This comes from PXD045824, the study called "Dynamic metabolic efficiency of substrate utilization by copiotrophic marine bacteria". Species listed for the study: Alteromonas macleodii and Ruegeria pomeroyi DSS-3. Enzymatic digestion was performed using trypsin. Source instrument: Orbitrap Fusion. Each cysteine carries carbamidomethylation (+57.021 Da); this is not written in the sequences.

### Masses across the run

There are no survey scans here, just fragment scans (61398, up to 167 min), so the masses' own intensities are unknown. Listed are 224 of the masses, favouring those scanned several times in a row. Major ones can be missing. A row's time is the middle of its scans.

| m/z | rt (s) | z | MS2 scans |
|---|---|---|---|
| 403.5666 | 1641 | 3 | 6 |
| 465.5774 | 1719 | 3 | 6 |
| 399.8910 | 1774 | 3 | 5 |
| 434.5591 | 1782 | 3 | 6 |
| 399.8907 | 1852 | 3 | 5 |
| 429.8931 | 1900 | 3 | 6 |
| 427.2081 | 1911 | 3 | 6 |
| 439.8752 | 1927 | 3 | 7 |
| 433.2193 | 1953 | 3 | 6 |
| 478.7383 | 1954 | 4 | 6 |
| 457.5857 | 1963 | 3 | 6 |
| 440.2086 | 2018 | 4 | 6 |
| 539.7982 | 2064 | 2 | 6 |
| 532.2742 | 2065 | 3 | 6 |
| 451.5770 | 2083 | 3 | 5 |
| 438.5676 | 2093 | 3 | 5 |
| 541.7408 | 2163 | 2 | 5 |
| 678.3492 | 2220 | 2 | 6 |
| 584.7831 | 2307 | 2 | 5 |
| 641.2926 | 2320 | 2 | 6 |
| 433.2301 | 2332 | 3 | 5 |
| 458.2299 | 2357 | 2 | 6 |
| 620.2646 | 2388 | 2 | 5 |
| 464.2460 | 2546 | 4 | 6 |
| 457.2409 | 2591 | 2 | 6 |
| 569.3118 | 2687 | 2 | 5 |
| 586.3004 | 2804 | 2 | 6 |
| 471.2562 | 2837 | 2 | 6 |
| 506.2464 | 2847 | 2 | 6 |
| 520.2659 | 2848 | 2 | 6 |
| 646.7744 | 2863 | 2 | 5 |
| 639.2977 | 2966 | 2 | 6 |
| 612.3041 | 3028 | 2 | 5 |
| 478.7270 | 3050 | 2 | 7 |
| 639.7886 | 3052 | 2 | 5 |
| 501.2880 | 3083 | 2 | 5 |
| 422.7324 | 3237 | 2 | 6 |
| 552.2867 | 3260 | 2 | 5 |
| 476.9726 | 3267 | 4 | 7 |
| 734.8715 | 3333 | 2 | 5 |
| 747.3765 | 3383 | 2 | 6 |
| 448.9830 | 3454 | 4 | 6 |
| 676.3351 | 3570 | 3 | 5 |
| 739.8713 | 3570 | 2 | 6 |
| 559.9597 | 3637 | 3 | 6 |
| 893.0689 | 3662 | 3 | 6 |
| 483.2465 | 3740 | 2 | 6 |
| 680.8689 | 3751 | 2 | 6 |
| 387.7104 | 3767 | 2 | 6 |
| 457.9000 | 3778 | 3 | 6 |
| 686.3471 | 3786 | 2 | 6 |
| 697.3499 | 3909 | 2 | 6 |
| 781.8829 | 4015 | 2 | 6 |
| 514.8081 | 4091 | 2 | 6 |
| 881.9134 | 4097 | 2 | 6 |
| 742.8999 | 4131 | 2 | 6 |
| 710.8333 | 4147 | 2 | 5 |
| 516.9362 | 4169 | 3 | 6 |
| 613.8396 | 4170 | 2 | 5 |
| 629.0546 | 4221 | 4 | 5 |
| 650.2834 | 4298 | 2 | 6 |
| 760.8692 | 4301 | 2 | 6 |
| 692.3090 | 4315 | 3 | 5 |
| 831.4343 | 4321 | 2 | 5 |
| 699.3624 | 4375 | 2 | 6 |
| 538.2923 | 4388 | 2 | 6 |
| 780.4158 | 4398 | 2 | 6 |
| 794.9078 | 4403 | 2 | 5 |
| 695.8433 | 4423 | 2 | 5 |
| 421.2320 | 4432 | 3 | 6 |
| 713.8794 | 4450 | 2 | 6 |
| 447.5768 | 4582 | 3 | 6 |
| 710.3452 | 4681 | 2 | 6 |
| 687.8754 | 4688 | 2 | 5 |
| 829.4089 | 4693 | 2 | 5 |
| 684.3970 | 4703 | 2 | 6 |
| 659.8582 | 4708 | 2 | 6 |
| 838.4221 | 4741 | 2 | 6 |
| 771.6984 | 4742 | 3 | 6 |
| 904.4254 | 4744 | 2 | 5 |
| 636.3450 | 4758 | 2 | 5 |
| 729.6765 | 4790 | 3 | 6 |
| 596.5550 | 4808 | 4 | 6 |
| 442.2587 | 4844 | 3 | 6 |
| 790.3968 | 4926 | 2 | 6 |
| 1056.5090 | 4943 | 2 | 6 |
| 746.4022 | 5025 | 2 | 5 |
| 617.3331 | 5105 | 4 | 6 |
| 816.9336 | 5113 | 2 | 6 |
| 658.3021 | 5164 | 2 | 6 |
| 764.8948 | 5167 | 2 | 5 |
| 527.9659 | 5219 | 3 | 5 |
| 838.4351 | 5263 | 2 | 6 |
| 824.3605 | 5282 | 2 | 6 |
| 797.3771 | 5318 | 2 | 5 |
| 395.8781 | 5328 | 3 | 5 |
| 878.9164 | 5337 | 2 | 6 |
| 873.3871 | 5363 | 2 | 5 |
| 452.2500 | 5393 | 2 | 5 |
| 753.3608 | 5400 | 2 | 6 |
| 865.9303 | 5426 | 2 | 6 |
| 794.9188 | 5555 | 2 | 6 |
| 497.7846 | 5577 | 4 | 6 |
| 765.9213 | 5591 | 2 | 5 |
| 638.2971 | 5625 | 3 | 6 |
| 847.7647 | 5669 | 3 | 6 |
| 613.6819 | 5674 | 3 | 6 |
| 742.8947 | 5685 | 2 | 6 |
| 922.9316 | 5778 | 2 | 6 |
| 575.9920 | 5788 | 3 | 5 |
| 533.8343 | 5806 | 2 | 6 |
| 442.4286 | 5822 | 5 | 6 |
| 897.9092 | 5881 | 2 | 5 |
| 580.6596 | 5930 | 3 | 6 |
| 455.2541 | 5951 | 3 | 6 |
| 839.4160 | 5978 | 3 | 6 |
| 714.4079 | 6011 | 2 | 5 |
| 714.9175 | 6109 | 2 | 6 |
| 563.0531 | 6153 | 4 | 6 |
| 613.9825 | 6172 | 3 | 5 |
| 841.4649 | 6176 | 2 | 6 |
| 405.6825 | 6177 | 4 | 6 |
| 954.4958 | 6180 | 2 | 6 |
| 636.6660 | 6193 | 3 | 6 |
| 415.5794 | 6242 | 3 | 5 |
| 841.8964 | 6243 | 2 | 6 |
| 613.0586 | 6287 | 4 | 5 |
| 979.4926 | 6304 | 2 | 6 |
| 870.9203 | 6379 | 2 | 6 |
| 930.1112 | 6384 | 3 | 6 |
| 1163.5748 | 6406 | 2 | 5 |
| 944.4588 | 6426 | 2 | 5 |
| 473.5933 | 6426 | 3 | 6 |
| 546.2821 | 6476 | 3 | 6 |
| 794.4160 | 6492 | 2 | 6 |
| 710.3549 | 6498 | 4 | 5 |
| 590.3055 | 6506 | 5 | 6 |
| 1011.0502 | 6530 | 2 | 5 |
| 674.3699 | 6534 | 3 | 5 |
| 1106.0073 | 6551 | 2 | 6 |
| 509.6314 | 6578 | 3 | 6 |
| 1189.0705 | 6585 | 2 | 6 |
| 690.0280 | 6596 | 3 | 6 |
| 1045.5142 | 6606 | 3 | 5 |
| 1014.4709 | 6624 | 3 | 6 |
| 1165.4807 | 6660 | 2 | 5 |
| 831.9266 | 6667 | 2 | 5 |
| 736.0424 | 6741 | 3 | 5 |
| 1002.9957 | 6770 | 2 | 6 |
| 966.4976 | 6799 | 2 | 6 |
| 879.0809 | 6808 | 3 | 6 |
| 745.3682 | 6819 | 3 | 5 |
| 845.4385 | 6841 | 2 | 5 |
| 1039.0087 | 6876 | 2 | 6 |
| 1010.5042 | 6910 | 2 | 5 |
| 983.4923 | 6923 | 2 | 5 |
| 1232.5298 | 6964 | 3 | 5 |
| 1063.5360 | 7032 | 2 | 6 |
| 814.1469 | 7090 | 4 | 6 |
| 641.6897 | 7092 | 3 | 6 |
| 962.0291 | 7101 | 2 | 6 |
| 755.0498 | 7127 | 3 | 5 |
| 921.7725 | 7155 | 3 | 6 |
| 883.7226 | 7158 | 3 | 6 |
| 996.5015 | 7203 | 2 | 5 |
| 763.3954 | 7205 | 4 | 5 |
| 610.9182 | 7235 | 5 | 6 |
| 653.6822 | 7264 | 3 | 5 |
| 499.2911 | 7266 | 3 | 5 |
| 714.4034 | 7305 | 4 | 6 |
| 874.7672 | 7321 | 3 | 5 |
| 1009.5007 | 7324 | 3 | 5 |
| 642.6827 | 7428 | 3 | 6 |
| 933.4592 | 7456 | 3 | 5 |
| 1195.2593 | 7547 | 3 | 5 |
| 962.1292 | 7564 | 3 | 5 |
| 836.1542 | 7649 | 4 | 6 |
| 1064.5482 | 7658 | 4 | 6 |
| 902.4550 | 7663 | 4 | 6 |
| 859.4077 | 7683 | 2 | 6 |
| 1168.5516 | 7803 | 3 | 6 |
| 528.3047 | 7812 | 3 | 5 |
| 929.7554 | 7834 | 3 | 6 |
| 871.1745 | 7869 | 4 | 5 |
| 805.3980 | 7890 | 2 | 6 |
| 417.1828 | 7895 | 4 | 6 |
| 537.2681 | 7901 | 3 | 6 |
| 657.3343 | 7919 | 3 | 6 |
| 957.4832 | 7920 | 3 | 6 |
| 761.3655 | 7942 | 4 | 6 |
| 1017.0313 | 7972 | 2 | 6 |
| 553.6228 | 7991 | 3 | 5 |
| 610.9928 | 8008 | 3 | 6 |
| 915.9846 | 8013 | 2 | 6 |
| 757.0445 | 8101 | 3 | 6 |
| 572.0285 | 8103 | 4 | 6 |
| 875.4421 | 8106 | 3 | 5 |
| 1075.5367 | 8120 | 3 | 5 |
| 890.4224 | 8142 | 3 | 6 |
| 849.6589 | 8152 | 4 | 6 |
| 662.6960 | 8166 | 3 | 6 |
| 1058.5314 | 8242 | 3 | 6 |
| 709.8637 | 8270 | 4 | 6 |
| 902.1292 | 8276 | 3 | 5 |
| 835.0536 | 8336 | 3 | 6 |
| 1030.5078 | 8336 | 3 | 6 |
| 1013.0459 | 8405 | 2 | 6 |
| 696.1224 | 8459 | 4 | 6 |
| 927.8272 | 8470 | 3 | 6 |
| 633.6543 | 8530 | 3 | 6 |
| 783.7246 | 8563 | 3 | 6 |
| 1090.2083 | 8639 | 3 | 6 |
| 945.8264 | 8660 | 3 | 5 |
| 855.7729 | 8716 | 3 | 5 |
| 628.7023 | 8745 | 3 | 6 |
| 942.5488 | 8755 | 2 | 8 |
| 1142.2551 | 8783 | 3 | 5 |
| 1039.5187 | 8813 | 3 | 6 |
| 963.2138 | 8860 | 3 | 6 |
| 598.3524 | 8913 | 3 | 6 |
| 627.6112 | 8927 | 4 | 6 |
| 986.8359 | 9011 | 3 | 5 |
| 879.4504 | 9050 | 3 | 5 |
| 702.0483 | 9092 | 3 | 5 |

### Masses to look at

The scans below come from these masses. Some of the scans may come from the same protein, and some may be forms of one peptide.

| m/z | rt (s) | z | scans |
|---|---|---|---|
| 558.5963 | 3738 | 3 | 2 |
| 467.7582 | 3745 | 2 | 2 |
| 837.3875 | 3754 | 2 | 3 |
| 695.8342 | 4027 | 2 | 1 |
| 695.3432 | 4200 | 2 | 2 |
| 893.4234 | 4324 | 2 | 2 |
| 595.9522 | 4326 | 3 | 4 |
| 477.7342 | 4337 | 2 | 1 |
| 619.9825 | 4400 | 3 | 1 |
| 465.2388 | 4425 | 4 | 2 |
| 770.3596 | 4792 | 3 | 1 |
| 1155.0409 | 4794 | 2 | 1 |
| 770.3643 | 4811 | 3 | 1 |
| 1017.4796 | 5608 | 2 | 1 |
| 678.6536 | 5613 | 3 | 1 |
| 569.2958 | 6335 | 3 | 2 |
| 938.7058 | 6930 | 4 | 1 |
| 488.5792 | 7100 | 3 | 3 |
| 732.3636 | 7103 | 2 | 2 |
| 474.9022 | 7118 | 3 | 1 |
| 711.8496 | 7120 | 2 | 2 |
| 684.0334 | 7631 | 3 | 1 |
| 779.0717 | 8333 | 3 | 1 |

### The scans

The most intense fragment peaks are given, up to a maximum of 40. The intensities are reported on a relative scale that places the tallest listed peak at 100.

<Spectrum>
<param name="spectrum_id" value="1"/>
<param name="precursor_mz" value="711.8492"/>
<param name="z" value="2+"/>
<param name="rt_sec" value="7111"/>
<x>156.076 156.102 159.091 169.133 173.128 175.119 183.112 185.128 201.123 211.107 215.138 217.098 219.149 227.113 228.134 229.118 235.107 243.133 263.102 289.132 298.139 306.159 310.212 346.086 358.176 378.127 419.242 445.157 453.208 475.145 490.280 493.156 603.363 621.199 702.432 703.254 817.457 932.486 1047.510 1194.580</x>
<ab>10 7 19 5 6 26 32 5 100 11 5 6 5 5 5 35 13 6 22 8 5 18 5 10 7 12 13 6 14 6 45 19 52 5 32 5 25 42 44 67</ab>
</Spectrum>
Peptide matches:
1. EVFDDDVIALMR	0.99
Source protein: 2-isopropylmalate synthase (leuA, Q5LWC0)
Peaks accounted for:
m/z 175.119: y1
m/z 306.159: y2
m/z 419.242: y3
m/z 490.280: y4
m/z 603.363: y5
m/z 702.432: y6
m/z 817.457: y7
m/z 932.486: y8
m/z 1047.510: y9
m/z 1194.580: y10
m/z 229.118: b2
m/z 289.132: y2-NH3
m/z 211.107: b2-H2O
m/z 358.176: b3-H2O
m/z 703.254: b6-H2O
m/z 201.123: a2
m/z 185.128: internal IA
m/z 235.107: internal FD-CO
m/z 263.102: internal FD
m/z 346.086: internal DDD
m/z 378.127: internal FDD
m/z 445.157: internal DDDV
m/z 493.156: internal FDDD

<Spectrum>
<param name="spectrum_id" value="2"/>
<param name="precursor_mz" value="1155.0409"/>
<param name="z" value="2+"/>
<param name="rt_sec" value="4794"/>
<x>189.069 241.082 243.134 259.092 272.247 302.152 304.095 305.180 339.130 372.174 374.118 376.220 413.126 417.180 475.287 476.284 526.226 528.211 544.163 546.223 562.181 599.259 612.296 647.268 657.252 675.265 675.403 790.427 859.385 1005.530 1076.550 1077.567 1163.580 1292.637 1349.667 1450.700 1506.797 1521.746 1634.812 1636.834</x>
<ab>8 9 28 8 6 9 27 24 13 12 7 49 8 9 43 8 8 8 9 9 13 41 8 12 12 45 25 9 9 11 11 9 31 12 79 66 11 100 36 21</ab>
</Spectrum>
Peptide matches:
1. LEEDGMIATGESANTDTVVASAK	0.99
Source protein: 2-isopropylmalate synthase (leuA, Q5LWC0)
Peaks accounted for:
m/z 305.180: y3
m/z 376.220: y4
m/z 475.287: y5
m/z 675.403: y7
m/z 790.427: y8
m/z 1005.530: y10
m/z 1076.550: y11
m/z 1163.580: y12
m/z 1292.637: y13
m/z 1349.667: y14
m/z 1450.700: y15
m/z 1521.746: y16
m/z 1634.812: y17
m/z 243.134: b2
m/z 372.174: b3
m/z 675.265: b6
m/z 859.385: b8
m/z 657.252: b6-H2O
m/z 647.268: a6
m/z 189.069: internal GM
m/z 241.082: internal EE-H2O
m/z 259.092: internal EE
m/z 302.152: internal GMI
m/z 304.095: internal DGM
m/z 374.118: internal EED
m/z 417.180: internal DGMI

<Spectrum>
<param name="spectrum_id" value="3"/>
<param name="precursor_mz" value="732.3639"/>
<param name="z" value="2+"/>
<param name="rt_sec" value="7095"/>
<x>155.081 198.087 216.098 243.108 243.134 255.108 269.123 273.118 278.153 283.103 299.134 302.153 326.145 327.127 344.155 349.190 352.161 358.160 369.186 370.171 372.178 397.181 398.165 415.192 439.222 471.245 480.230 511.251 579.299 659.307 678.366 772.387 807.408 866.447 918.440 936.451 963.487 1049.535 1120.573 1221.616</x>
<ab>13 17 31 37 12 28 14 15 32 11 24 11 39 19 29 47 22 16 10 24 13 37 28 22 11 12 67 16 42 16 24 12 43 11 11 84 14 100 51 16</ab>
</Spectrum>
Peptide matches:
1. AGNTALEEVVMAMK	0.99
Source protein: 2-isopropylmalate synthase (leuA, Q5LWC0)
Peaks accounted for:
m/z 278.153: y2
m/z 349.190: y3
m/z 480.230: y4
m/z 579.299: y5
m/z 678.366: y6
m/z 807.408: y7
m/z 936.451: y8
m/z 1049.535: y9
m/z 1120.573: y10
m/z 1221.616: y11
m/z 243.108: b3
m/z 344.155: b4
m/z 415.192: b5
m/z 918.440: y8-H2O
m/z 326.145: b4-H2O
m/z 327.127: b4-NH3
m/z 397.181: b5-H2O
m/z 398.165: b5-NH3
m/z 511.251: b6-NH3
m/z 198.087: internal NT-H2O
m/z 216.098: internal NT
m/z 243.134: internal LE
m/z 255.108: internal GNT-H2O
m/z 273.118: internal GNT
m/z 302.153: internal VMA
m/z 358.160: internal EEV
m/z 372.178: internal LEE
m/z 471.245: internal LEEV

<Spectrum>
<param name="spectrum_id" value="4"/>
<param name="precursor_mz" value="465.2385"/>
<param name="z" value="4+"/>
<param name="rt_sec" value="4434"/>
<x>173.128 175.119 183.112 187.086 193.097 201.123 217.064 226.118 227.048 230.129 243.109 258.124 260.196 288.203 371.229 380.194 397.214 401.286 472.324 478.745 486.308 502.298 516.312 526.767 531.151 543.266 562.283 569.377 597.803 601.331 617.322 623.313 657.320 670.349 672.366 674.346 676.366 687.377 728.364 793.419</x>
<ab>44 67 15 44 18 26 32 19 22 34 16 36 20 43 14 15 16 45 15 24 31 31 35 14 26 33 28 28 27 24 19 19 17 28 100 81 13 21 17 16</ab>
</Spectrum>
Peptide matches:
1. DKLEHLGYEVGDNQLK	0.99
Source protein: 2-isopropylmalate synthase (leuA, Q5LWC0)
Peaks accounted for:
m/z 260.196: y2
m/z 502.298: y4
m/z 617.322: y5
m/z 674.346: y6
m/z 623.313: b5
m/z 793.419: b7
m/z 397.214: b7(2+)
m/z 478.745: b8(2+)
m/z 543.266: b9(2+)
m/z 371.229: y3-NH3
m/z 657.320: y6-NH3
m/z 226.118: b2-H2O
m/z 380.194: internal LEH

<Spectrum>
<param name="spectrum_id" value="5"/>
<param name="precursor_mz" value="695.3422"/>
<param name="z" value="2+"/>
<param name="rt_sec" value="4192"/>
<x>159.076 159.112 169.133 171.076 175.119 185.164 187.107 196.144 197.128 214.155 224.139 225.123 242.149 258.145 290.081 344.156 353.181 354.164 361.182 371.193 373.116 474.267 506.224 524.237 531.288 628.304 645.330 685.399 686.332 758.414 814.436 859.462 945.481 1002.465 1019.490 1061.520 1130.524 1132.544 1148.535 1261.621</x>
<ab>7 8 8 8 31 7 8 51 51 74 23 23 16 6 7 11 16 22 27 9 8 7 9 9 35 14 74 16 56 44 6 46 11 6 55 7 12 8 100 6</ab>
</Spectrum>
Peptide matches:
1. QIECTINGLGER	0.99
Source protein: 2-isopropylmalate synthase (leuA, Q5LWC0)
Peaks accounted for:
m/z 175.119: y1
m/z 361.182: y3
m/z 474.267: y4
m/z 531.288: y5
m/z 645.330: y6
m/z 758.414: y7
m/z 859.462: y8
m/z 1019.490: y9
m/z 1148.535: y10
m/z 1261.621: y11
m/z 242.149: b2
m/z 371.193: b3
m/z 344.156: y3-NH3
m/z 628.304: y6-NH3
m/z 1002.465: y9-NH3
m/z 1130.524: y10-H2O
m/z 224.139: b2-H2O
m/z 225.123: b2-NH3
m/z 353.181: b3-H2O
m/z 354.164: b3-NH3
m/z 214.155: a2
m/z 686.332: precursor-H2O(2+)
m/z 290.081: internal EC

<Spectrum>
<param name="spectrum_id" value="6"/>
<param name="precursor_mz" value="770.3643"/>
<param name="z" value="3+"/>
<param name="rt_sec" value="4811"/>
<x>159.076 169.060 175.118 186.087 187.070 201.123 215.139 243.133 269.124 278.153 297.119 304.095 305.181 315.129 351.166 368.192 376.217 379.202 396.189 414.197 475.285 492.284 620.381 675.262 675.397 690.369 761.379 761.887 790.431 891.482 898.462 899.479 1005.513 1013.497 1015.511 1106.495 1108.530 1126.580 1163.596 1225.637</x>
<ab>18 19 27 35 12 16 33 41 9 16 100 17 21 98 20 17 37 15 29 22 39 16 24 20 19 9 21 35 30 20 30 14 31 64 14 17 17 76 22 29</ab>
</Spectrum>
Same neutral mass as scan 2, in a different charge state and at about the same time. Shared peaks include scan 2's b6, y3, y4, y5, y7, y8, y10 and y12.
Peptide matches:
1. LEEDGMIATGESANTDTVVASAK	0.99
Source protein: 2-isopropylmalate synthase (leuA, Q5LWC0)
Peaks accounted for:
m/z 305.181: y3
m/z 376.217: y4
m/z 475.285: y5
m/z 675.397: y7
m/z 790.431: y8
m/z 891.482: y9
m/z 1005.513: y10
m/z 1163.596: y12
m/z 761.379: y16(2+)
m/z 243.133: b2
m/z 675.262: b6
m/z 201.123: y2-NH3
m/z 215.139: a2
m/z 304.095: internal DGM
m/z 761.887: y16(2+) M+1
Probably co-isolated: EGQVLDYDKLTMK (2+, m/z 770.39): b2 187.070, y2 278.153, b3 315.129, y3 379.202, b4 414.197, y4 492.284, y5 620.381, y7 898.462, y8 1013.497, y9 1126.580, y10 1225.637

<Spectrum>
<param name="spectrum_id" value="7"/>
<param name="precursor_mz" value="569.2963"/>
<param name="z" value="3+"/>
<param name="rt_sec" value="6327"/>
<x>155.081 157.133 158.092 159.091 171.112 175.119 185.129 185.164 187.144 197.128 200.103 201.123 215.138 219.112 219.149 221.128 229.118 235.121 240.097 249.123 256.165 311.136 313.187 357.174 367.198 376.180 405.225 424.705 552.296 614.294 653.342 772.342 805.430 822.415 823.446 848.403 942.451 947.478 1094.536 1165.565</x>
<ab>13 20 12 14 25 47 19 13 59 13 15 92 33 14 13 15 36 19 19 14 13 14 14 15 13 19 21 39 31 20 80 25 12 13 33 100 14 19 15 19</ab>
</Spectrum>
Peptide matches:
1. VEQALAFVPHYFER	0.99
Source protein: histidine kinase (SPO3297, Q5LNB5)
Peaks accounted for:
m/z 175.119: y1
m/z 614.294: y4
m/z 376.180: y5(2+)
m/z 848.403: y6
m/z 424.705: y6(2+)
m/z 947.478: y7
m/z 1094.536: y8
m/z 1165.565: y9
m/z 229.118: b2
m/z 357.174: b3
m/z 158.092: y1-NH3
m/z 201.123: a2
m/z 157.133: internal AL-CO
m/z 185.129: internal AL
m/z 200.103: internal QA
m/z 219.112: internal AF
m/z 235.121: internal PH
m/z 256.165: internal ALA
m/z 311.136: internal YF
m/z 313.187: internal QAL
Probably co-isolated: VPTTGNSDLGITFVMR (3+, m/z 569.96): b2 197.128, y3 405.225, y4 552.296, y5 653.342, b8 772.342, y7 823.446, b10 942.451

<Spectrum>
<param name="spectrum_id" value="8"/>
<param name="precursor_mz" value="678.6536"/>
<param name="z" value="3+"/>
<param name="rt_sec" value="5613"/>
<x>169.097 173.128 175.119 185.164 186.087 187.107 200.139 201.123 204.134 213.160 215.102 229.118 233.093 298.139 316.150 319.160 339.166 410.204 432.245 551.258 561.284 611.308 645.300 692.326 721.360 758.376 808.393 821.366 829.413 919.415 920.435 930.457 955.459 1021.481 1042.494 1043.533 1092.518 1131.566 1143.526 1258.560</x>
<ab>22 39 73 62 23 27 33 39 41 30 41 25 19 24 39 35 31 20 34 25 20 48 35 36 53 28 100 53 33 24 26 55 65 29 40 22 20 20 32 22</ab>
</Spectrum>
Peptide matches:
1. VICGTGGPAEATVEMEIDGK	0.99
Source protein: 2-isopropylmalate synthase (leuA, Q5LWC0)
Peaks accounted for:
m/z 204.134: y2
m/z 319.160: y3
m/z 432.245: y4
m/z 561.284: y5
m/z 692.326: y6
m/z 821.366: y7
m/z 920.435: y8
m/z 1021.481: y9
m/z 1092.518: y10
m/z 213.160: b2
m/z 645.300: b7
m/z 187.107: y2-NH3
m/z 185.164: a2
m/z 298.139: internal PAE

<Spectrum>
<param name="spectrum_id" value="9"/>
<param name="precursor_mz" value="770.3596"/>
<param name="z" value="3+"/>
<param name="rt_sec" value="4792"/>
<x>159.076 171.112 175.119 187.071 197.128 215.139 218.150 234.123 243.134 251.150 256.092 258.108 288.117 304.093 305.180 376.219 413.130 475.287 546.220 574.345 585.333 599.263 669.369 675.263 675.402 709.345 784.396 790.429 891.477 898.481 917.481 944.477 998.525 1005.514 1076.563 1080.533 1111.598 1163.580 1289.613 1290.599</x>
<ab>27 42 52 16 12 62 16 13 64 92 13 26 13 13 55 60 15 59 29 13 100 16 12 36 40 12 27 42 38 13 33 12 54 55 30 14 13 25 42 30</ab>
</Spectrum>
Same neutral mass as scan 2, at another charge and at about the same time. Recurring here: that scan's y3, y4, y5, y7, y8, y10, y11 and y12.
Peptide matches:
1. LEEDGMIATGESANTDTVVASAK	0.90
Source protein: 2-isopropylmalate synthase (leuA, Q5LWC0)
Peaks accounted for:
m/z 218.150: y2
m/z 305.180: y3
m/z 376.219: y4
m/z 475.287: y5
m/z 675.402: y7
m/z 790.429: y8
m/z 891.477: y9
m/z 1005.514: y10
m/z 1076.563: y11
m/z 1163.580: y12
m/z 243.134: b2
m/z 675.263: b6
m/z 215.139: a2
m/z 159.076: internal TG
m/z 171.112: internal VA
m/z 187.071: internal GE
m/z 288.117: internal TGE
m/z 304.093: internal DGM

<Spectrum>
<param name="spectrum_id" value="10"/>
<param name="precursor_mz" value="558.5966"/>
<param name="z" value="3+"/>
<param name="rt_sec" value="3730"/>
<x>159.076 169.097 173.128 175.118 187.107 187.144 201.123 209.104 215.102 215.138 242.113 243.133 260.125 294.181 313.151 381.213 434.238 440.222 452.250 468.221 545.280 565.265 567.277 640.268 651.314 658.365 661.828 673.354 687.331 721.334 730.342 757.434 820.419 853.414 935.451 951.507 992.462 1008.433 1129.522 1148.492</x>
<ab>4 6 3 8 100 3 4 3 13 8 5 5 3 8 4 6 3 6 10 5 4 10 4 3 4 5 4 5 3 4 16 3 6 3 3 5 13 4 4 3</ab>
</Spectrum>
Peptide matches:
1. DVSATAHGDGPVDASFK	0.99
Source protein: 2-isopropylmalate synthase (leuA, Q5LWC0)
Peaks accounted for:
m/z 294.181: y2
m/z 381.213: y3
m/z 452.250: y4
m/z 567.277: y5
m/z 820.419: y8
m/z 935.451: y9
m/z 468.221: y9(2+)
m/z 992.462: y10
m/z 1129.522: y11
m/z 565.265: y11(2+)
m/z 651.314: y13(2+)
m/z 730.342: y15(2+)
m/z 215.102: b2
m/z 1008.433: b11
m/z 434.238: y4-H2O
m/z 721.334: b8-H2O
m/z 187.107: a2
m/z 159.076: internal SA
m/z 209.104: internal AH
m/z 242.113: internal SAT-H2O
m/z 260.125: internal SAT

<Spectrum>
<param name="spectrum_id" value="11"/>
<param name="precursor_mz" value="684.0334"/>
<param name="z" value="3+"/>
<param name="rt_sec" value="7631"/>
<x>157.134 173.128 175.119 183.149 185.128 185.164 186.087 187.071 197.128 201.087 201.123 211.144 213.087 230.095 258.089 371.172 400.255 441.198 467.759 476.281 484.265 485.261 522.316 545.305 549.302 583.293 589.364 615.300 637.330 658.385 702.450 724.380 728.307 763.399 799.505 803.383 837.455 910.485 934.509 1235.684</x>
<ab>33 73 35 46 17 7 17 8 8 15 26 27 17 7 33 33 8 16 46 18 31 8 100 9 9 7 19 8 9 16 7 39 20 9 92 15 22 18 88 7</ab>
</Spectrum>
Peptide matches:
1. SLPCILMTSLPLSDPLHR	0.90
Source protein: histidine kinase (SPO3297, Q5LNB5)
Peaks accounted for:
m/z 175.119: y1
m/z 522.316: y4
m/z 724.380: y6
m/z 837.455: y7
m/z 934.509: y8
m/z 467.759: y8(2+)
m/z 1235.684: y11
m/z 201.123: b2
m/z 173.128: a2
m/z 183.149: internal LP-CO
m/z 211.144: internal LP
m/z 213.087: internal DP
m/z 230.095: internal PC-CO
m/z 258.089: internal PC
m/z 371.172: internal LPC
m/z 615.300: internal PCILM

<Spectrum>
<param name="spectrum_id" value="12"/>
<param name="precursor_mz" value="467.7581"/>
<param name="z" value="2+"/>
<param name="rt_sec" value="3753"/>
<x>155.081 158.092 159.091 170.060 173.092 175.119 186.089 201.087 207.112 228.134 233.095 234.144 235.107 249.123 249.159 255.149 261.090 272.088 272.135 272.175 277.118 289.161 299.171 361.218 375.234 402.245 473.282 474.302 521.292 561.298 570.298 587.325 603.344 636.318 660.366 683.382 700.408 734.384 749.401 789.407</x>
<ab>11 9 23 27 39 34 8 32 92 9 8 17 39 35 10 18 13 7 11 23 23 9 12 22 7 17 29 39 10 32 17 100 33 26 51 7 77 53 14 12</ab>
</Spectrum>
Peptide matches:
1. AYINALNR	0.99
Source protein: 2-isopropylmalate synthase (leuA, Q5LWC0)
Peaks accounted for:
m/z 175.119: y1
m/z 289.161: y2
m/z 402.245: y3
m/z 473.282: y4
m/z 587.325: y5
m/z 700.408: y6
m/z 235.107: b2
m/z 158.092: y1-NH3
m/z 272.135: y2-NH3
m/z 570.298: y5-NH3
m/z 683.382: y6-NH3
m/z 207.112: a2
m/z 228.134: internal IN
m/z 299.171: internal INA

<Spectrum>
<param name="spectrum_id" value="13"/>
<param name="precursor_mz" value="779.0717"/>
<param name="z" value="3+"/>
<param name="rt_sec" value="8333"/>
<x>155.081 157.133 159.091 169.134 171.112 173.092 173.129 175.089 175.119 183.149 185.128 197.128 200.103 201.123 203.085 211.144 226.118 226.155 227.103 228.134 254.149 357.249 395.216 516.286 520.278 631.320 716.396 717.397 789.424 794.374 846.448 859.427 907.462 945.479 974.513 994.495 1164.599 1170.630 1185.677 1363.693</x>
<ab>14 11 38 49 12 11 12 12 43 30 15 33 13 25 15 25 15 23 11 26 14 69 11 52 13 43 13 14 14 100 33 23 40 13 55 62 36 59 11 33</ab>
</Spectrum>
Peptide matches:
1. AMTSAGLNLIAQGLSIYDNNLR	0.90
Source protein: histidine kinase (SPO3297, Q5LNB5)
Peaks accounted for:
m/z 175.119: y1
m/z 516.286: y4
m/z 631.320: y5
m/z 794.374: y6
m/z 907.462: y7
m/z 994.495: y8
m/z 1164.599: y10
m/z 1363.693: y12
m/z 203.085: b2
m/z 859.427: b9
m/z 175.089: a2
m/z 157.133: internal IA-CO
m/z 171.112: internal GL
m/z 173.129: internal LS-CO
m/z 185.128: internal IA
m/z 200.103: internal AQ
m/z 201.123: internal LS
m/z 228.134: internal LN

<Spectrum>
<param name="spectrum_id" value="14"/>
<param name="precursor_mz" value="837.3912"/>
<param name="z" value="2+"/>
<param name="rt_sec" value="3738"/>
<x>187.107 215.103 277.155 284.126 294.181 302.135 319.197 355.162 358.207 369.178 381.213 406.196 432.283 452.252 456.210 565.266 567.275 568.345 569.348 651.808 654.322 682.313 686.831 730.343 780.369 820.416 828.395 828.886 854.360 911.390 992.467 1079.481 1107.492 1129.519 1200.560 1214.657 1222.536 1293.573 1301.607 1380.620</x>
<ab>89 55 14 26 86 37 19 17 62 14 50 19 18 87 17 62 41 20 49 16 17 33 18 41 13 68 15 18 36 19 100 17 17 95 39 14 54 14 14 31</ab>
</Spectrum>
Same neutral mass as scan 10, in a different charge state and at about the same time. The peaks in common include that scan's y3, y4, y5, y8, y10, y11, y11(2+) and y15(2+).
Peptide matches:
1. DVSATAHGDGPVDASFK	0.99
Source protein: 2-isopropylmalate synthase (leuA, Q5LWC0)
Peaks accounted for:
m/z 294.181: y2
m/z 381.213: y3
m/z 452.252: y4
m/z 567.275: y5
m/z 820.416: y8
m/z 992.467: y10
m/z 1129.519: y11
m/z 565.266: y11(2+)
m/z 1200.560: y12
m/z 1301.607: y13
m/z 686.831: y14(2+)
m/z 730.343: y15(2+)
m/z 215.103: b2
m/z 302.135: b3
m/z 682.313: b7
m/z 854.360: b9
m/z 911.390: b10
m/z 1107.492: b12
m/z 1222.536: b13
m/z 1293.573: b14
m/z 1380.620: b15
m/z 277.155: y2-NH3
m/z 284.126: b3-H2O
m/z 355.162: b4-H2O
m/z 456.210: b5-H2O
m/z 187.107: a2
m/z 654.322: a7
m/z 828.395: precursor-H2O(2+)
m/z 828.886: precursor-NH3(2+)
m/z 369.178: internal DGPV

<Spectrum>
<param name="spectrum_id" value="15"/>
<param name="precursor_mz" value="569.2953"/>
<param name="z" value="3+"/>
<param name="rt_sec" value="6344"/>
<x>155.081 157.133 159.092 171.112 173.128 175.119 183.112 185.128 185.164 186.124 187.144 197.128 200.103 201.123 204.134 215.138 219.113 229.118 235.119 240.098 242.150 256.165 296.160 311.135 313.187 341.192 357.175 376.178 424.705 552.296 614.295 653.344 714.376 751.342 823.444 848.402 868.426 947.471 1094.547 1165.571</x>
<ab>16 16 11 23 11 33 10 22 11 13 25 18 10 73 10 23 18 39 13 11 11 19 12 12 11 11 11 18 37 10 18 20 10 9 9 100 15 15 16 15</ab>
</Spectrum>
The same precursor as scan 7 and at about the same time. The peaks in common include scan 7's y1, y4, y5(2+), y6, y6(2+), y7, y8 and y9.
Peptide matches:
1. VEQALAFVPHYFER	0.99
Source protein: histidine kinase (SPO3297, Q5LNB5)
Peaks accounted for:
m/z 175.119: y1
m/z 614.295: y4
m/z 751.342: y5
m/z 376.178: y5(2+)
m/z 848.402: y6
m/z 424.705: y6(2+)
m/z 947.471: y7
m/z 1094.547: y8
m/z 1165.571: y9
m/z 229.118: b2
m/z 357.175: b3
m/z 201.123: a2
m/z 157.133: internal AL-CO
m/z 185.128: internal AL
m/z 197.128: internal VP
m/z 200.103: internal QA
m/z 219.113: internal AF
m/z 235.119: internal PH
m/z 256.165: internal ALA
m/z 311.135: internal YF
m/z 313.187: internal QAL

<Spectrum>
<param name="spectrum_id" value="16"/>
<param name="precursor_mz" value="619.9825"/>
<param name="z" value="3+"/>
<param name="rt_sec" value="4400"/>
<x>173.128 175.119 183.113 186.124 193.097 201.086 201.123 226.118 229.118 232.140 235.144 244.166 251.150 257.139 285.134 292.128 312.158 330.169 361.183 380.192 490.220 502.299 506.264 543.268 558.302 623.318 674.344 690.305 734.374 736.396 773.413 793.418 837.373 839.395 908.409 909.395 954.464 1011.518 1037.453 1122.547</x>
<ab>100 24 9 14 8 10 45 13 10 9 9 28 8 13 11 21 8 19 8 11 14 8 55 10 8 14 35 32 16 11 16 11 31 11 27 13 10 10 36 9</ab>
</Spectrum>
Same neutral mass as scan 4, in a different charge state. Recurring here: that scan's b5, b7, b9(2+), y4 and y6.
Peptide matches:
1. DKLEHLGYEVGDNQLK	0.90
Source protein: 2-isopropylmalate synthase (leuA, Q5LWC0)
Peaks accounted for:
m/z 502.299: y4
m/z 674.344: y6
m/z 773.413: y7
m/z 1122.547: y10
m/z 623.318: b5
m/z 312.158: b5(2+)
m/z 736.396: b6
m/z 793.418: b7
m/z 543.268: b9(2+)
m/z 226.118: b2-H2O
Probably co-isolated: SIEAFAEEEGR (2+, m/z 619.29): y1 175.119, b2 201.123, y2 232.140, y3 361.183, y6 690.305, y7 837.373, y8 908.409, y9 1037.453

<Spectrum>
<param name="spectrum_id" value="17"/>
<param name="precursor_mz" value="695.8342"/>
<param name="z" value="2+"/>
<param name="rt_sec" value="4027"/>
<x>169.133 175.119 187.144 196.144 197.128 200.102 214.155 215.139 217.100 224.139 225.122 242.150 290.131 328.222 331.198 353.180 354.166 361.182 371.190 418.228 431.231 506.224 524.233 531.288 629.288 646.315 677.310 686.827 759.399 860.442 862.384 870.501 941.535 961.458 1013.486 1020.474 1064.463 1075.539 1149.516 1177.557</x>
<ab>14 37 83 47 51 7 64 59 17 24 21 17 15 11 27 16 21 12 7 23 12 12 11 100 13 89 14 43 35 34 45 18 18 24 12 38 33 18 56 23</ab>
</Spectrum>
Relative to scan 5, this peptide measures about 0.98 Da heavier. Recurring here: scan 5's b2, b3, y1, y3 and y5. Shifted by that mass: scan 5's y6 to 646.315, y7 to 759.399, y8 to 860.442, y9 to 1020.474, y10 to 1149.516.
Peptide matches:
1. QIECTIN[+0.9840]GLGER	0.99
Source protein: 2-isopropylmalate synthase (leuA, Q5LWC0)
Peaks accounted for:
m/z 175.119: y1
m/z 361.182: y3
m/z 531.288: y5
m/z 646.315: y6
m/z 759.399: y7
m/z 860.442: y8
m/z 1020.474: y9
m/z 1149.516: y10
m/z 242.150: b2
m/z 371.190: b3
m/z 629.288: y6-NH3
m/z 224.139: b2-H2O
m/z 225.122: b2-NH3
m/z 353.180: b3-H2O
m/z 354.166: b3-NH3
m/z 214.155: a2
m/z 686.827: precursor-H2O(2+)
m/z 187.144: internal TI-CO
m/z 197.128: internal TI-H2O
m/z 215.139: internal TI

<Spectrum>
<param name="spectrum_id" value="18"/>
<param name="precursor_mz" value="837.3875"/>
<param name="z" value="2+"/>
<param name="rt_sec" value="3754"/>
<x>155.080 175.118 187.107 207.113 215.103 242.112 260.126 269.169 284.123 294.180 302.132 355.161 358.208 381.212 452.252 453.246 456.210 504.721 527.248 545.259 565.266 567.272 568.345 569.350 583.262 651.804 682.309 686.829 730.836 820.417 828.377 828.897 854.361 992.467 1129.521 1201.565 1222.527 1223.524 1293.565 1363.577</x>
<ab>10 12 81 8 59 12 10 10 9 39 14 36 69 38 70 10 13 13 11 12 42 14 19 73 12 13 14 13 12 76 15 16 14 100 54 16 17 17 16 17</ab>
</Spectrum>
The same precursor as scan 14 and at about the same time. The peaks in common include that scan's y3, y4, y5, y8, y10, y11, y11(2+) and y14(2+).
Peptide matches:
1. DVSATAHGDGPVDASFK	0.99
Source protein: 2-isopropylmalate synthase (leuA, Q5LWC0)
Peaks accounted for:
m/z 294.180: y2
m/z 381.212: y3
m/z 452.252: y4
m/z 567.272: y5
m/z 820.417: y8
m/z 992.467: y10
m/z 1129.521: y11
m/z 565.266: y11(2+)
m/z 686.829: y14(2+)
m/z 215.103: b2
m/z 302.132: b3
m/z 545.259: b6
m/z 682.309: b7
m/z 854.361: b9
m/z 504.721: b11(2+)
m/z 1222.527: b13
m/z 1293.565: b14
m/z 284.123: b3-H2O
m/z 355.161: b4-H2O
m/z 456.210: b5-H2O
m/z 527.248: b6-H2O
m/z 187.107: a2
m/z 828.377: precursor-H2O(2+)
m/z 155.080: internal GP
m/z 1223.524: b13 M+1

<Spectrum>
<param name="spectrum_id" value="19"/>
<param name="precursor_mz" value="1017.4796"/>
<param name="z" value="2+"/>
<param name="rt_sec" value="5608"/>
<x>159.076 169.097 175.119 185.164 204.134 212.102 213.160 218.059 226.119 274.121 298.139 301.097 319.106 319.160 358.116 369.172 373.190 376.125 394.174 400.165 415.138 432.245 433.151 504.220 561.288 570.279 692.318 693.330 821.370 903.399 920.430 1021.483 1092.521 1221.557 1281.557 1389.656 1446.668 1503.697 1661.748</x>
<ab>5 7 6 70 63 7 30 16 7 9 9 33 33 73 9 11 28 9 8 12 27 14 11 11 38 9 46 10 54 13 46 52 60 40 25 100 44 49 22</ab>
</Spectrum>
The same neutral mass as scan 8, in a different charge state and at about the same time. Recurring here: scan 8's y3, y4, y5, y6, y7, y8, y9 and y10.
Peptide matches:
1. VICGTGGPAEATVEMEIDGK	0.99
Source protein: 2-isopropylmalate synthase (leuA, Q5LWC0)
Peaks accounted for:
m/z 204.134: y2
m/z 319.160: y3
m/z 432.245: y4
m/z 561.288: y5
m/z 692.318: y6
m/z 821.370: y7
m/z 920.430: y8
m/z 1021.483: y9
m/z 1092.521: y10
m/z 1221.557: y11
m/z 1389.656: y13
m/z 1446.668: y14
m/z 1503.697: y15
m/z 1661.748: y17
m/z 213.160: b2
m/z 373.190: b3
m/z 903.399: y8-NH3
m/z 185.164: a2
m/z 159.076: internal GT
m/z 169.097: internal PA
m/z 212.102: internal GGP
m/z 218.059: internal CG
m/z 226.119: internal GPA
m/z 274.121: internal IC
m/z 298.139: internal PAE
m/z 301.097: internal CGT-H2O
m/z 319.106: internal CGT
m/z 376.125: internal CGTG

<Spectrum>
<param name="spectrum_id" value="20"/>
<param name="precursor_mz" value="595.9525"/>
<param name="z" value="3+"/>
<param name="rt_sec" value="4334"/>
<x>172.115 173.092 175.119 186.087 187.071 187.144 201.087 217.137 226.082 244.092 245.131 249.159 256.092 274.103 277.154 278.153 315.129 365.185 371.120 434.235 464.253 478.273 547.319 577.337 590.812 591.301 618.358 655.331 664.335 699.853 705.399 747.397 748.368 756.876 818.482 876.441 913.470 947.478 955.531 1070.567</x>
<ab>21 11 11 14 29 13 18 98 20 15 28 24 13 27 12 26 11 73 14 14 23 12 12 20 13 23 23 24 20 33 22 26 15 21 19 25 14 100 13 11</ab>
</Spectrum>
Peptide matches:
1. SGENAEQDHLQLVSMK	0.99
Source protein: 2-isopropylmalate synthase (leuA, Q5LWC0)
Peaks accounted for:
m/z 278.153: y2
m/z 365.185: y3
m/z 464.253: y4
m/z 577.337: y5
m/z 705.399: y6
m/z 818.482: y7
m/z 955.531: y8
m/z 478.273: y8(2+)
m/z 1070.567: y9
m/z 664.335: y11(2+)
m/z 699.853: y12(2+)
m/z 756.876: y13(2+)
m/z 274.103: b3
m/z 590.812: y10-H2O(2+)
m/z 591.301: y10-NH3(2+)
m/z 655.331: y11-H2O(2+)
m/z 748.368: y13-NH3(2+)
m/z 256.092: b3-H2O
m/z 371.120: b4-NH3
m/z 173.092: internal AE-CO
m/z 186.087: internal NA
m/z 187.071: internal GE
m/z 201.087: internal AE
m/z 226.082: internal EN-H2O
m/z 244.092: internal EN
m/z 315.129: internal ENA
Probably co-isolated: MIAEEALTSAR (2+, m/z 596.30): y1 175.119, b2 245.131, y4 434.235, y5 547.319, y6 618.358, y7 747.397, y8 876.441, y9 947.478

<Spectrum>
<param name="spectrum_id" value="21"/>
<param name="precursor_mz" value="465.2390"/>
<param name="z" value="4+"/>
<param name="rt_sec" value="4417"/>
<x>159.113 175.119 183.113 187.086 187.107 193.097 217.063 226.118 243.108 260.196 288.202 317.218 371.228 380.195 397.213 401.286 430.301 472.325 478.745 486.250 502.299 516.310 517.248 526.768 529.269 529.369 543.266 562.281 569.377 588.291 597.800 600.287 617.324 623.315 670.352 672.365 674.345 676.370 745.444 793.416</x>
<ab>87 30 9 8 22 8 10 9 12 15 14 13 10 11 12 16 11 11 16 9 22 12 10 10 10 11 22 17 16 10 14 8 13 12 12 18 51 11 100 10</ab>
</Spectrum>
Same neutral mass as scan 16, in a different charge state and at about the same time. Recurring here: that scan's b5, b7, b9(2+), y4 and y6.
Peptide matches:
1. DKLEHLGYEVGDNQLK	0.99
Source protein: 2-isopropylmalate synthase (leuA, Q5LWC0)
Peaks accounted for:
m/z 260.196: y2
m/z 502.299: y4
m/z 617.324: y5
m/z 674.345: y6
m/z 486.250: b4
m/z 623.315: b5
m/z 793.416: b7
m/z 397.213: b7(2+)
m/z 478.745: b8(2+)
m/z 543.266: b9(2+)
m/z 371.228: y3-NH3
m/z 226.118: b2-H2O
m/z 380.195: internal LEH

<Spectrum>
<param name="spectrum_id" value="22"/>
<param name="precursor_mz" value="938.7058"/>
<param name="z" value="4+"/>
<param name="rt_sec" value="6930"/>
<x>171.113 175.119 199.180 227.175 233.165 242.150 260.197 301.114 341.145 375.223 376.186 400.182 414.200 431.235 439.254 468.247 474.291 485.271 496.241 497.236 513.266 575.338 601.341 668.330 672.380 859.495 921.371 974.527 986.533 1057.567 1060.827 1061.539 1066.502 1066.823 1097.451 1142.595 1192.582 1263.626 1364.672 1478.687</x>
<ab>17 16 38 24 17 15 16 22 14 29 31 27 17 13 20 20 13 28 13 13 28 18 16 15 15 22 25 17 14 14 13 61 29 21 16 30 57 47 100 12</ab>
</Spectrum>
Peptide matches:
1. LIETVPGADDVIFATHCHNDLGM[+15.9949]ATANSLAAVAGGAR	0.60
Source protein: 2-isopropylmalate synthase (leuA, Q5LWC0), if the peptide is right
Peaks accounted for:
m/z 175.119: y1
m/z 431.235: y5
m/z 601.341: y7
m/z 672.380: y8
m/z 986.533: y11
m/z 1057.567: y12
m/z 227.175: b2
m/z 439.254: b4-H2O
m/z 199.180: a2
Probably co-isolated: VADNITAMSDGNLTVDLK (2+, m/z 938.97): b2 171.113, y2 260.197, y3 375.223, b4 400.182, y4 474.291, b5 513.266, y5 575.338, y10 1061.539, y11 1192.582, y12 1263.626, y13 1364.672

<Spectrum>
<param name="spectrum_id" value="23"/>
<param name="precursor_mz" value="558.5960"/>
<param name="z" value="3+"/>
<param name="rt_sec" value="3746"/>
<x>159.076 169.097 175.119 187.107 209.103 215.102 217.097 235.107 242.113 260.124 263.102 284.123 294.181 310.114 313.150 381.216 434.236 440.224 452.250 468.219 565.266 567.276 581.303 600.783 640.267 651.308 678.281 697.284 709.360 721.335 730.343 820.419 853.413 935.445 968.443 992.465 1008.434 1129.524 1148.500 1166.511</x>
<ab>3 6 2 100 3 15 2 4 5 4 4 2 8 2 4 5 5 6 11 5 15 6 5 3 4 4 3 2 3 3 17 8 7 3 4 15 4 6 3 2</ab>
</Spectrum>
Same neutral mass as scan 14, at another charge and at about the same time. Recurring here: scan 14's y3, y4, y5, y8, y10, y11, y11(2+) and y15(2+).
Peptide matches:
1. DVSATAHGDGPVDASFK	0.99
Source protein: 2-isopropylmalate synthase (leuA, Q5LWC0)
Peaks accounted for:
m/z 294.181: y2
m/z 381.216: y3
m/z 452.250: y4
m/z 567.276: y5
m/z 820.419: y8
m/z 935.445: y9
m/z 992.465: y10
m/z 1129.524: y11
m/z 565.266: y11(2+)
m/z 600.783: y12(2+)
m/z 651.308: y13(2+)
m/z 730.343: y15(2+)
m/z 215.102: b2
m/z 1008.434: b11
m/z 434.236: y4-H2O
m/z 284.123: b3-H2O
m/z 187.107: a2
m/z 159.076: internal SA
m/z 209.103: internal AH
m/z 217.097: internal SF-H2O
m/z 235.107: internal SF
m/z 242.113: internal SAT-H2O
m/z 260.124: internal SAT
m/z 310.114: internal HGD

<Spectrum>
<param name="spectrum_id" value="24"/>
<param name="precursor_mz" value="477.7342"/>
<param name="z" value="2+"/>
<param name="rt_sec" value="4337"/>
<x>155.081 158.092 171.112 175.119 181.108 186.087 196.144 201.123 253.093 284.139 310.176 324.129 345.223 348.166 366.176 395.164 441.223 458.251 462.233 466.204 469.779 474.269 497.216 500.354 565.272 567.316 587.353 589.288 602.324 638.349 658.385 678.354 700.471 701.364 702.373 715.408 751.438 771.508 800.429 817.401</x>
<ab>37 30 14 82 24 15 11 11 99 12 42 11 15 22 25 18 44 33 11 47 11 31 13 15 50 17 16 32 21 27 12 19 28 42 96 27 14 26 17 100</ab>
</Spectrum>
Peptide matches:
1. HDIMPWR	0.99
Source protein: 2-isopropylmalate synthase (leuA, Q5LWC0)
Peaks accounted for:
m/z 175.119: y1
m/z 458.251: y3
m/z 589.288: y4
m/z 702.373: y5
m/z 817.401: y6
m/z 253.093: b2
m/z 366.176: b3
m/z 497.216: b4
m/z 158.092: y1-NH3
m/z 441.223: y3-NH3
m/z 348.166: b3-H2O
m/z 284.139: internal PW

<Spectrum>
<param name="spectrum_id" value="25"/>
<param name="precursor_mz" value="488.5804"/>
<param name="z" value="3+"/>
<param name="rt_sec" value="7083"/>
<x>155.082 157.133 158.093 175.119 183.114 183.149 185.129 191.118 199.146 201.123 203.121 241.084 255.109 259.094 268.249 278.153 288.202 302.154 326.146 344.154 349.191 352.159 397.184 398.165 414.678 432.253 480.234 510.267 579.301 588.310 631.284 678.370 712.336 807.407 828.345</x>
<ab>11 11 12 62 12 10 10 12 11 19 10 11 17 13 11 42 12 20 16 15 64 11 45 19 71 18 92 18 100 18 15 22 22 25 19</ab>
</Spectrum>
Same neutral mass as scan 3, in a different charge state and at about the same time. Recurring here: scan 3's b4, y2, y3, y4, y5, y6 and y7.
Peptide matches:
1. AGNTALEEVVMAMK	0.99
Source protein: 2-isopropylmalate synthase (leuA, Q5LWC0)
Peaks accounted for:
m/z 278.153: y2
m/z 349.191: y3
m/z 480.234: y4
m/z 579.301: y5
m/z 678.370: y6
m/z 807.407: y7
m/z 344.154: b4
m/z 326.146: b4-H2O
m/z 397.184: b5-H2O
m/z 398.165: b5-NH3
m/z 510.267: b6-H2O
m/z 157.133: internal AL-CO
m/z 185.129: internal AL
m/z 199.146: internal VV
m/z 241.084: internal EE-H2O
m/z 259.094: internal EE
m/z 302.154: internal VMA

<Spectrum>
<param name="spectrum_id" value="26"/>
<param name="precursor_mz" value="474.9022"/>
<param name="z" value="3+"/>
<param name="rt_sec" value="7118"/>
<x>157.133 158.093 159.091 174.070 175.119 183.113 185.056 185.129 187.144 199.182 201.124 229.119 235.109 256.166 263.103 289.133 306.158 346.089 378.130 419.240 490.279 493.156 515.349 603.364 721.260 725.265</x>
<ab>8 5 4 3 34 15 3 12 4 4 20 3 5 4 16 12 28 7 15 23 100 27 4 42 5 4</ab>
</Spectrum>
Same neutral mass as scan 1, in a different charge state and at about the same time. Recurring here: scan 1's b2, y1, y2, y3, y4 and y5.
Peptide matches:
1. EVFDDDVIALMR	0.99
Source protein: 2-isopropylmalate synthase (leuA, Q5LWC0)
Peaks accounted for:
m/z 175.119: y1
m/z 306.158: y2
m/z 419.240: y3
m/z 490.279: y4
m/z 603.364: y5
m/z 229.119: b2
m/z 721.260: b6
m/z 158.093: y1-NH3
m/z 289.133: y2-NH3
m/z 201.124: a2
m/z 157.133: internal IA-CO
m/z 185.129: internal IA
m/z 235.109: internal FD-CO
m/z 263.103: internal FD
m/z 346.089: internal DDD
m/z 378.130: internal FDD
m/z 493.156: internal FDDD

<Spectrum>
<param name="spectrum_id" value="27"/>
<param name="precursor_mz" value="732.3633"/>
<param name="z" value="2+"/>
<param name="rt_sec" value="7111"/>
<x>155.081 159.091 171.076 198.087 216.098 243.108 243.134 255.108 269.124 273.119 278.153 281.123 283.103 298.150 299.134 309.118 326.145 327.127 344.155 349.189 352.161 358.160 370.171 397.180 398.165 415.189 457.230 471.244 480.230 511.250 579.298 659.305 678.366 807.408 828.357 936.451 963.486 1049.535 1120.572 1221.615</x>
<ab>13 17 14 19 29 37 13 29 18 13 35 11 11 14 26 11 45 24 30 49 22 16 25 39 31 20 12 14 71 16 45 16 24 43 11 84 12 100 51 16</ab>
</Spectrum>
The same precursor as scan 3 and at about the same time. Shared peaks include scan 3's y4, y5, y6, y7, y8, y9, y10 and y11.
Peptide matches:
1. AGNTALEEVVMAMK	0.99
Source protein: 2-isopropylmalate synthase (leuA, Q5LWC0)
Peaks accounted for:
m/z 278.153: y2
m/z 349.189: y3
m/z 480.230: y4
m/z 579.298: y5
m/z 678.366: y6
m/z 807.408: y7
m/z 936.451: y8
m/z 1049.535: y9
m/z 1120.572: y10
m/z 1221.615: y11
m/z 243.108: b3
m/z 344.155: b4
m/z 415.189: b5
m/z 326.145: b4-H2O
m/z 327.127: b4-NH3
m/z 397.180: b5-H2O
m/z 398.165: b5-NH3
m/z 511.250: b6-NH3
m/z 198.087: internal NT-H2O
m/z 216.098: internal NT
m/z 243.134: internal LE
m/z 255.108: internal GNT-H2O
m/z 273.119: internal GNT
m/z 358.160: internal EEV
m/z 457.230: internal EEVV
m/z 471.244: internal LEEV

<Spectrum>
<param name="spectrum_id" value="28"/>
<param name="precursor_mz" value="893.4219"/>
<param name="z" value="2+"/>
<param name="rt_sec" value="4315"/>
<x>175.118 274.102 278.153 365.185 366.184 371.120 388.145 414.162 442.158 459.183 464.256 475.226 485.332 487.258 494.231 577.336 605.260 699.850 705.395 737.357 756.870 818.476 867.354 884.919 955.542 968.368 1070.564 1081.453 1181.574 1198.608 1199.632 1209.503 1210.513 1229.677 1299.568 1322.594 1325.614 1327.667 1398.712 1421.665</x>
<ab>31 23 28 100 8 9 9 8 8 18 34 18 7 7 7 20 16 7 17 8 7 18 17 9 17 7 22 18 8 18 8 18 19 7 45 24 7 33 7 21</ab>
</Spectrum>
The same neutral mass as scan 20, at another charge and at about the same time. Shared peaks include scan 20's y4, y5, y6, y7, y8, y9, y12(2+) and y13(2+).
Peptide matches:
1. SGENAEQDHLQLVSMK	0.99
Source protein: 2-isopropylmalate synthase (leuA, Q5LWC0)
Peaks accounted for:
m/z 278.153: y2
m/z 365.185: y3
m/z 464.256: y4
m/z 577.336: y5
m/z 705.395: y6
m/z 818.476: y7
m/z 955.542: y8
m/z 1070.564: y9
m/z 1198.608: y10
m/z 1327.667: y11
m/z 1398.712: y12
m/z 699.850: y12(2+)
m/z 756.870: y13(2+)
m/z 274.102: b3
m/z 388.145: b4
m/z 459.183: b5
m/z 968.368: b9
m/z 1081.453: b10
m/z 1209.503: b11
m/z 605.260: b11(2+)
m/z 1322.594: b12
m/z 1421.665: b13
m/z 371.120: b4-NH3
m/z 442.158: b5-NH3
m/z 884.919: precursor-NH3(2+)
m/z 494.231: internal QDHL
m/z 1210.513: b11 M+1

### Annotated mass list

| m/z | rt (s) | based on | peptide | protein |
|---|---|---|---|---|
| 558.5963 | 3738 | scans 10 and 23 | DVSATAHGDGPVDASFK | leuA |
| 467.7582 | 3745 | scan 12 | AYINALNR | leuA |
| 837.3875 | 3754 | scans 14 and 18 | DVSATAHGDGPVDASFK | leuA |
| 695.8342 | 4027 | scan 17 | QIECTIN[+0.9840]GLGER | leuA |
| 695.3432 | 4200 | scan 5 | QIECTINGLGER | leuA |
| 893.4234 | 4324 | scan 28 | SGENAEQDHLQLVSMK | leuA |
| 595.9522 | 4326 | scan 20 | SGENAEQDHLQLVSMK | leuA |
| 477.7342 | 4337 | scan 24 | HDIMPWR | leuA |
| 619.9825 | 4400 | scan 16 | DKLEHLGYEVGDNQLK | leuA |
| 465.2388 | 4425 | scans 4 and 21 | DKLEHLGYEVGDNQLK | leuA |
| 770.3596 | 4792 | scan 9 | LEEDGMIATGESANTDTVVASAK | leuA |
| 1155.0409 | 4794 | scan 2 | LEEDGMIATGESANTDTVVASAK | leuA |
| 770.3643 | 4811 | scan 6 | LEEDGMIATGESANTDTVVASAK | leuA |
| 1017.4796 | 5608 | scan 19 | VICGTGGPAEATVEMEIDGK | leuA |
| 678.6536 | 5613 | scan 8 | VICGTGGPAEATVEMEIDGK | leuA |
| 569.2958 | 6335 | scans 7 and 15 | VEQALAFVPHYFER | histidine kinase (Q5LNB5) |
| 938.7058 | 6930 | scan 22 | LIETVPGADDVIFATHCHNDLGM[+15.9949]ATANSLAAVAGGAR (uncertain) | leuA, if the peptide is right |
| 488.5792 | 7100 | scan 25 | AGNTALEEVVMAMK | leuA |
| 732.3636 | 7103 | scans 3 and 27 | AGNTALEEVVMAMK | leuA |
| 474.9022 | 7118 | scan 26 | EVFDDDVIALMR | leuA |
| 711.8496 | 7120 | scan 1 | EVFDDDVIALMR | leuA |
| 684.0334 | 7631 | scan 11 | SLPCILMTSLPLSDPLHR | histidine kinase (Q5LNB5) |
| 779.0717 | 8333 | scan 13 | AMTSAGLNLIAQGLSIYDNNLR | histidine kinase (Q5LNB5) |

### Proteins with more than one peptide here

- Scans 1, 2, 3, 4, 5, 6, 8, 9, 10, 12, 14, 16, 17, 18, 19, 20, 21, 23, 24, 25, 26, 27 and 28: 10 peptides of 2-isopropylmalate synthase (leuA, Q5LWC0). These scans cover residues 228-253, 256-262, 343-358, 373-437 and 471-501 of its 524 residues. Scan 22 may belong here too.
- Scans 7, 11, 13 and 15: 3 peptides of histidine kinase (SPO3297, Q5LNB5). These scans cover residues 10-31, 83-96 and 587-604 of its 632 residues.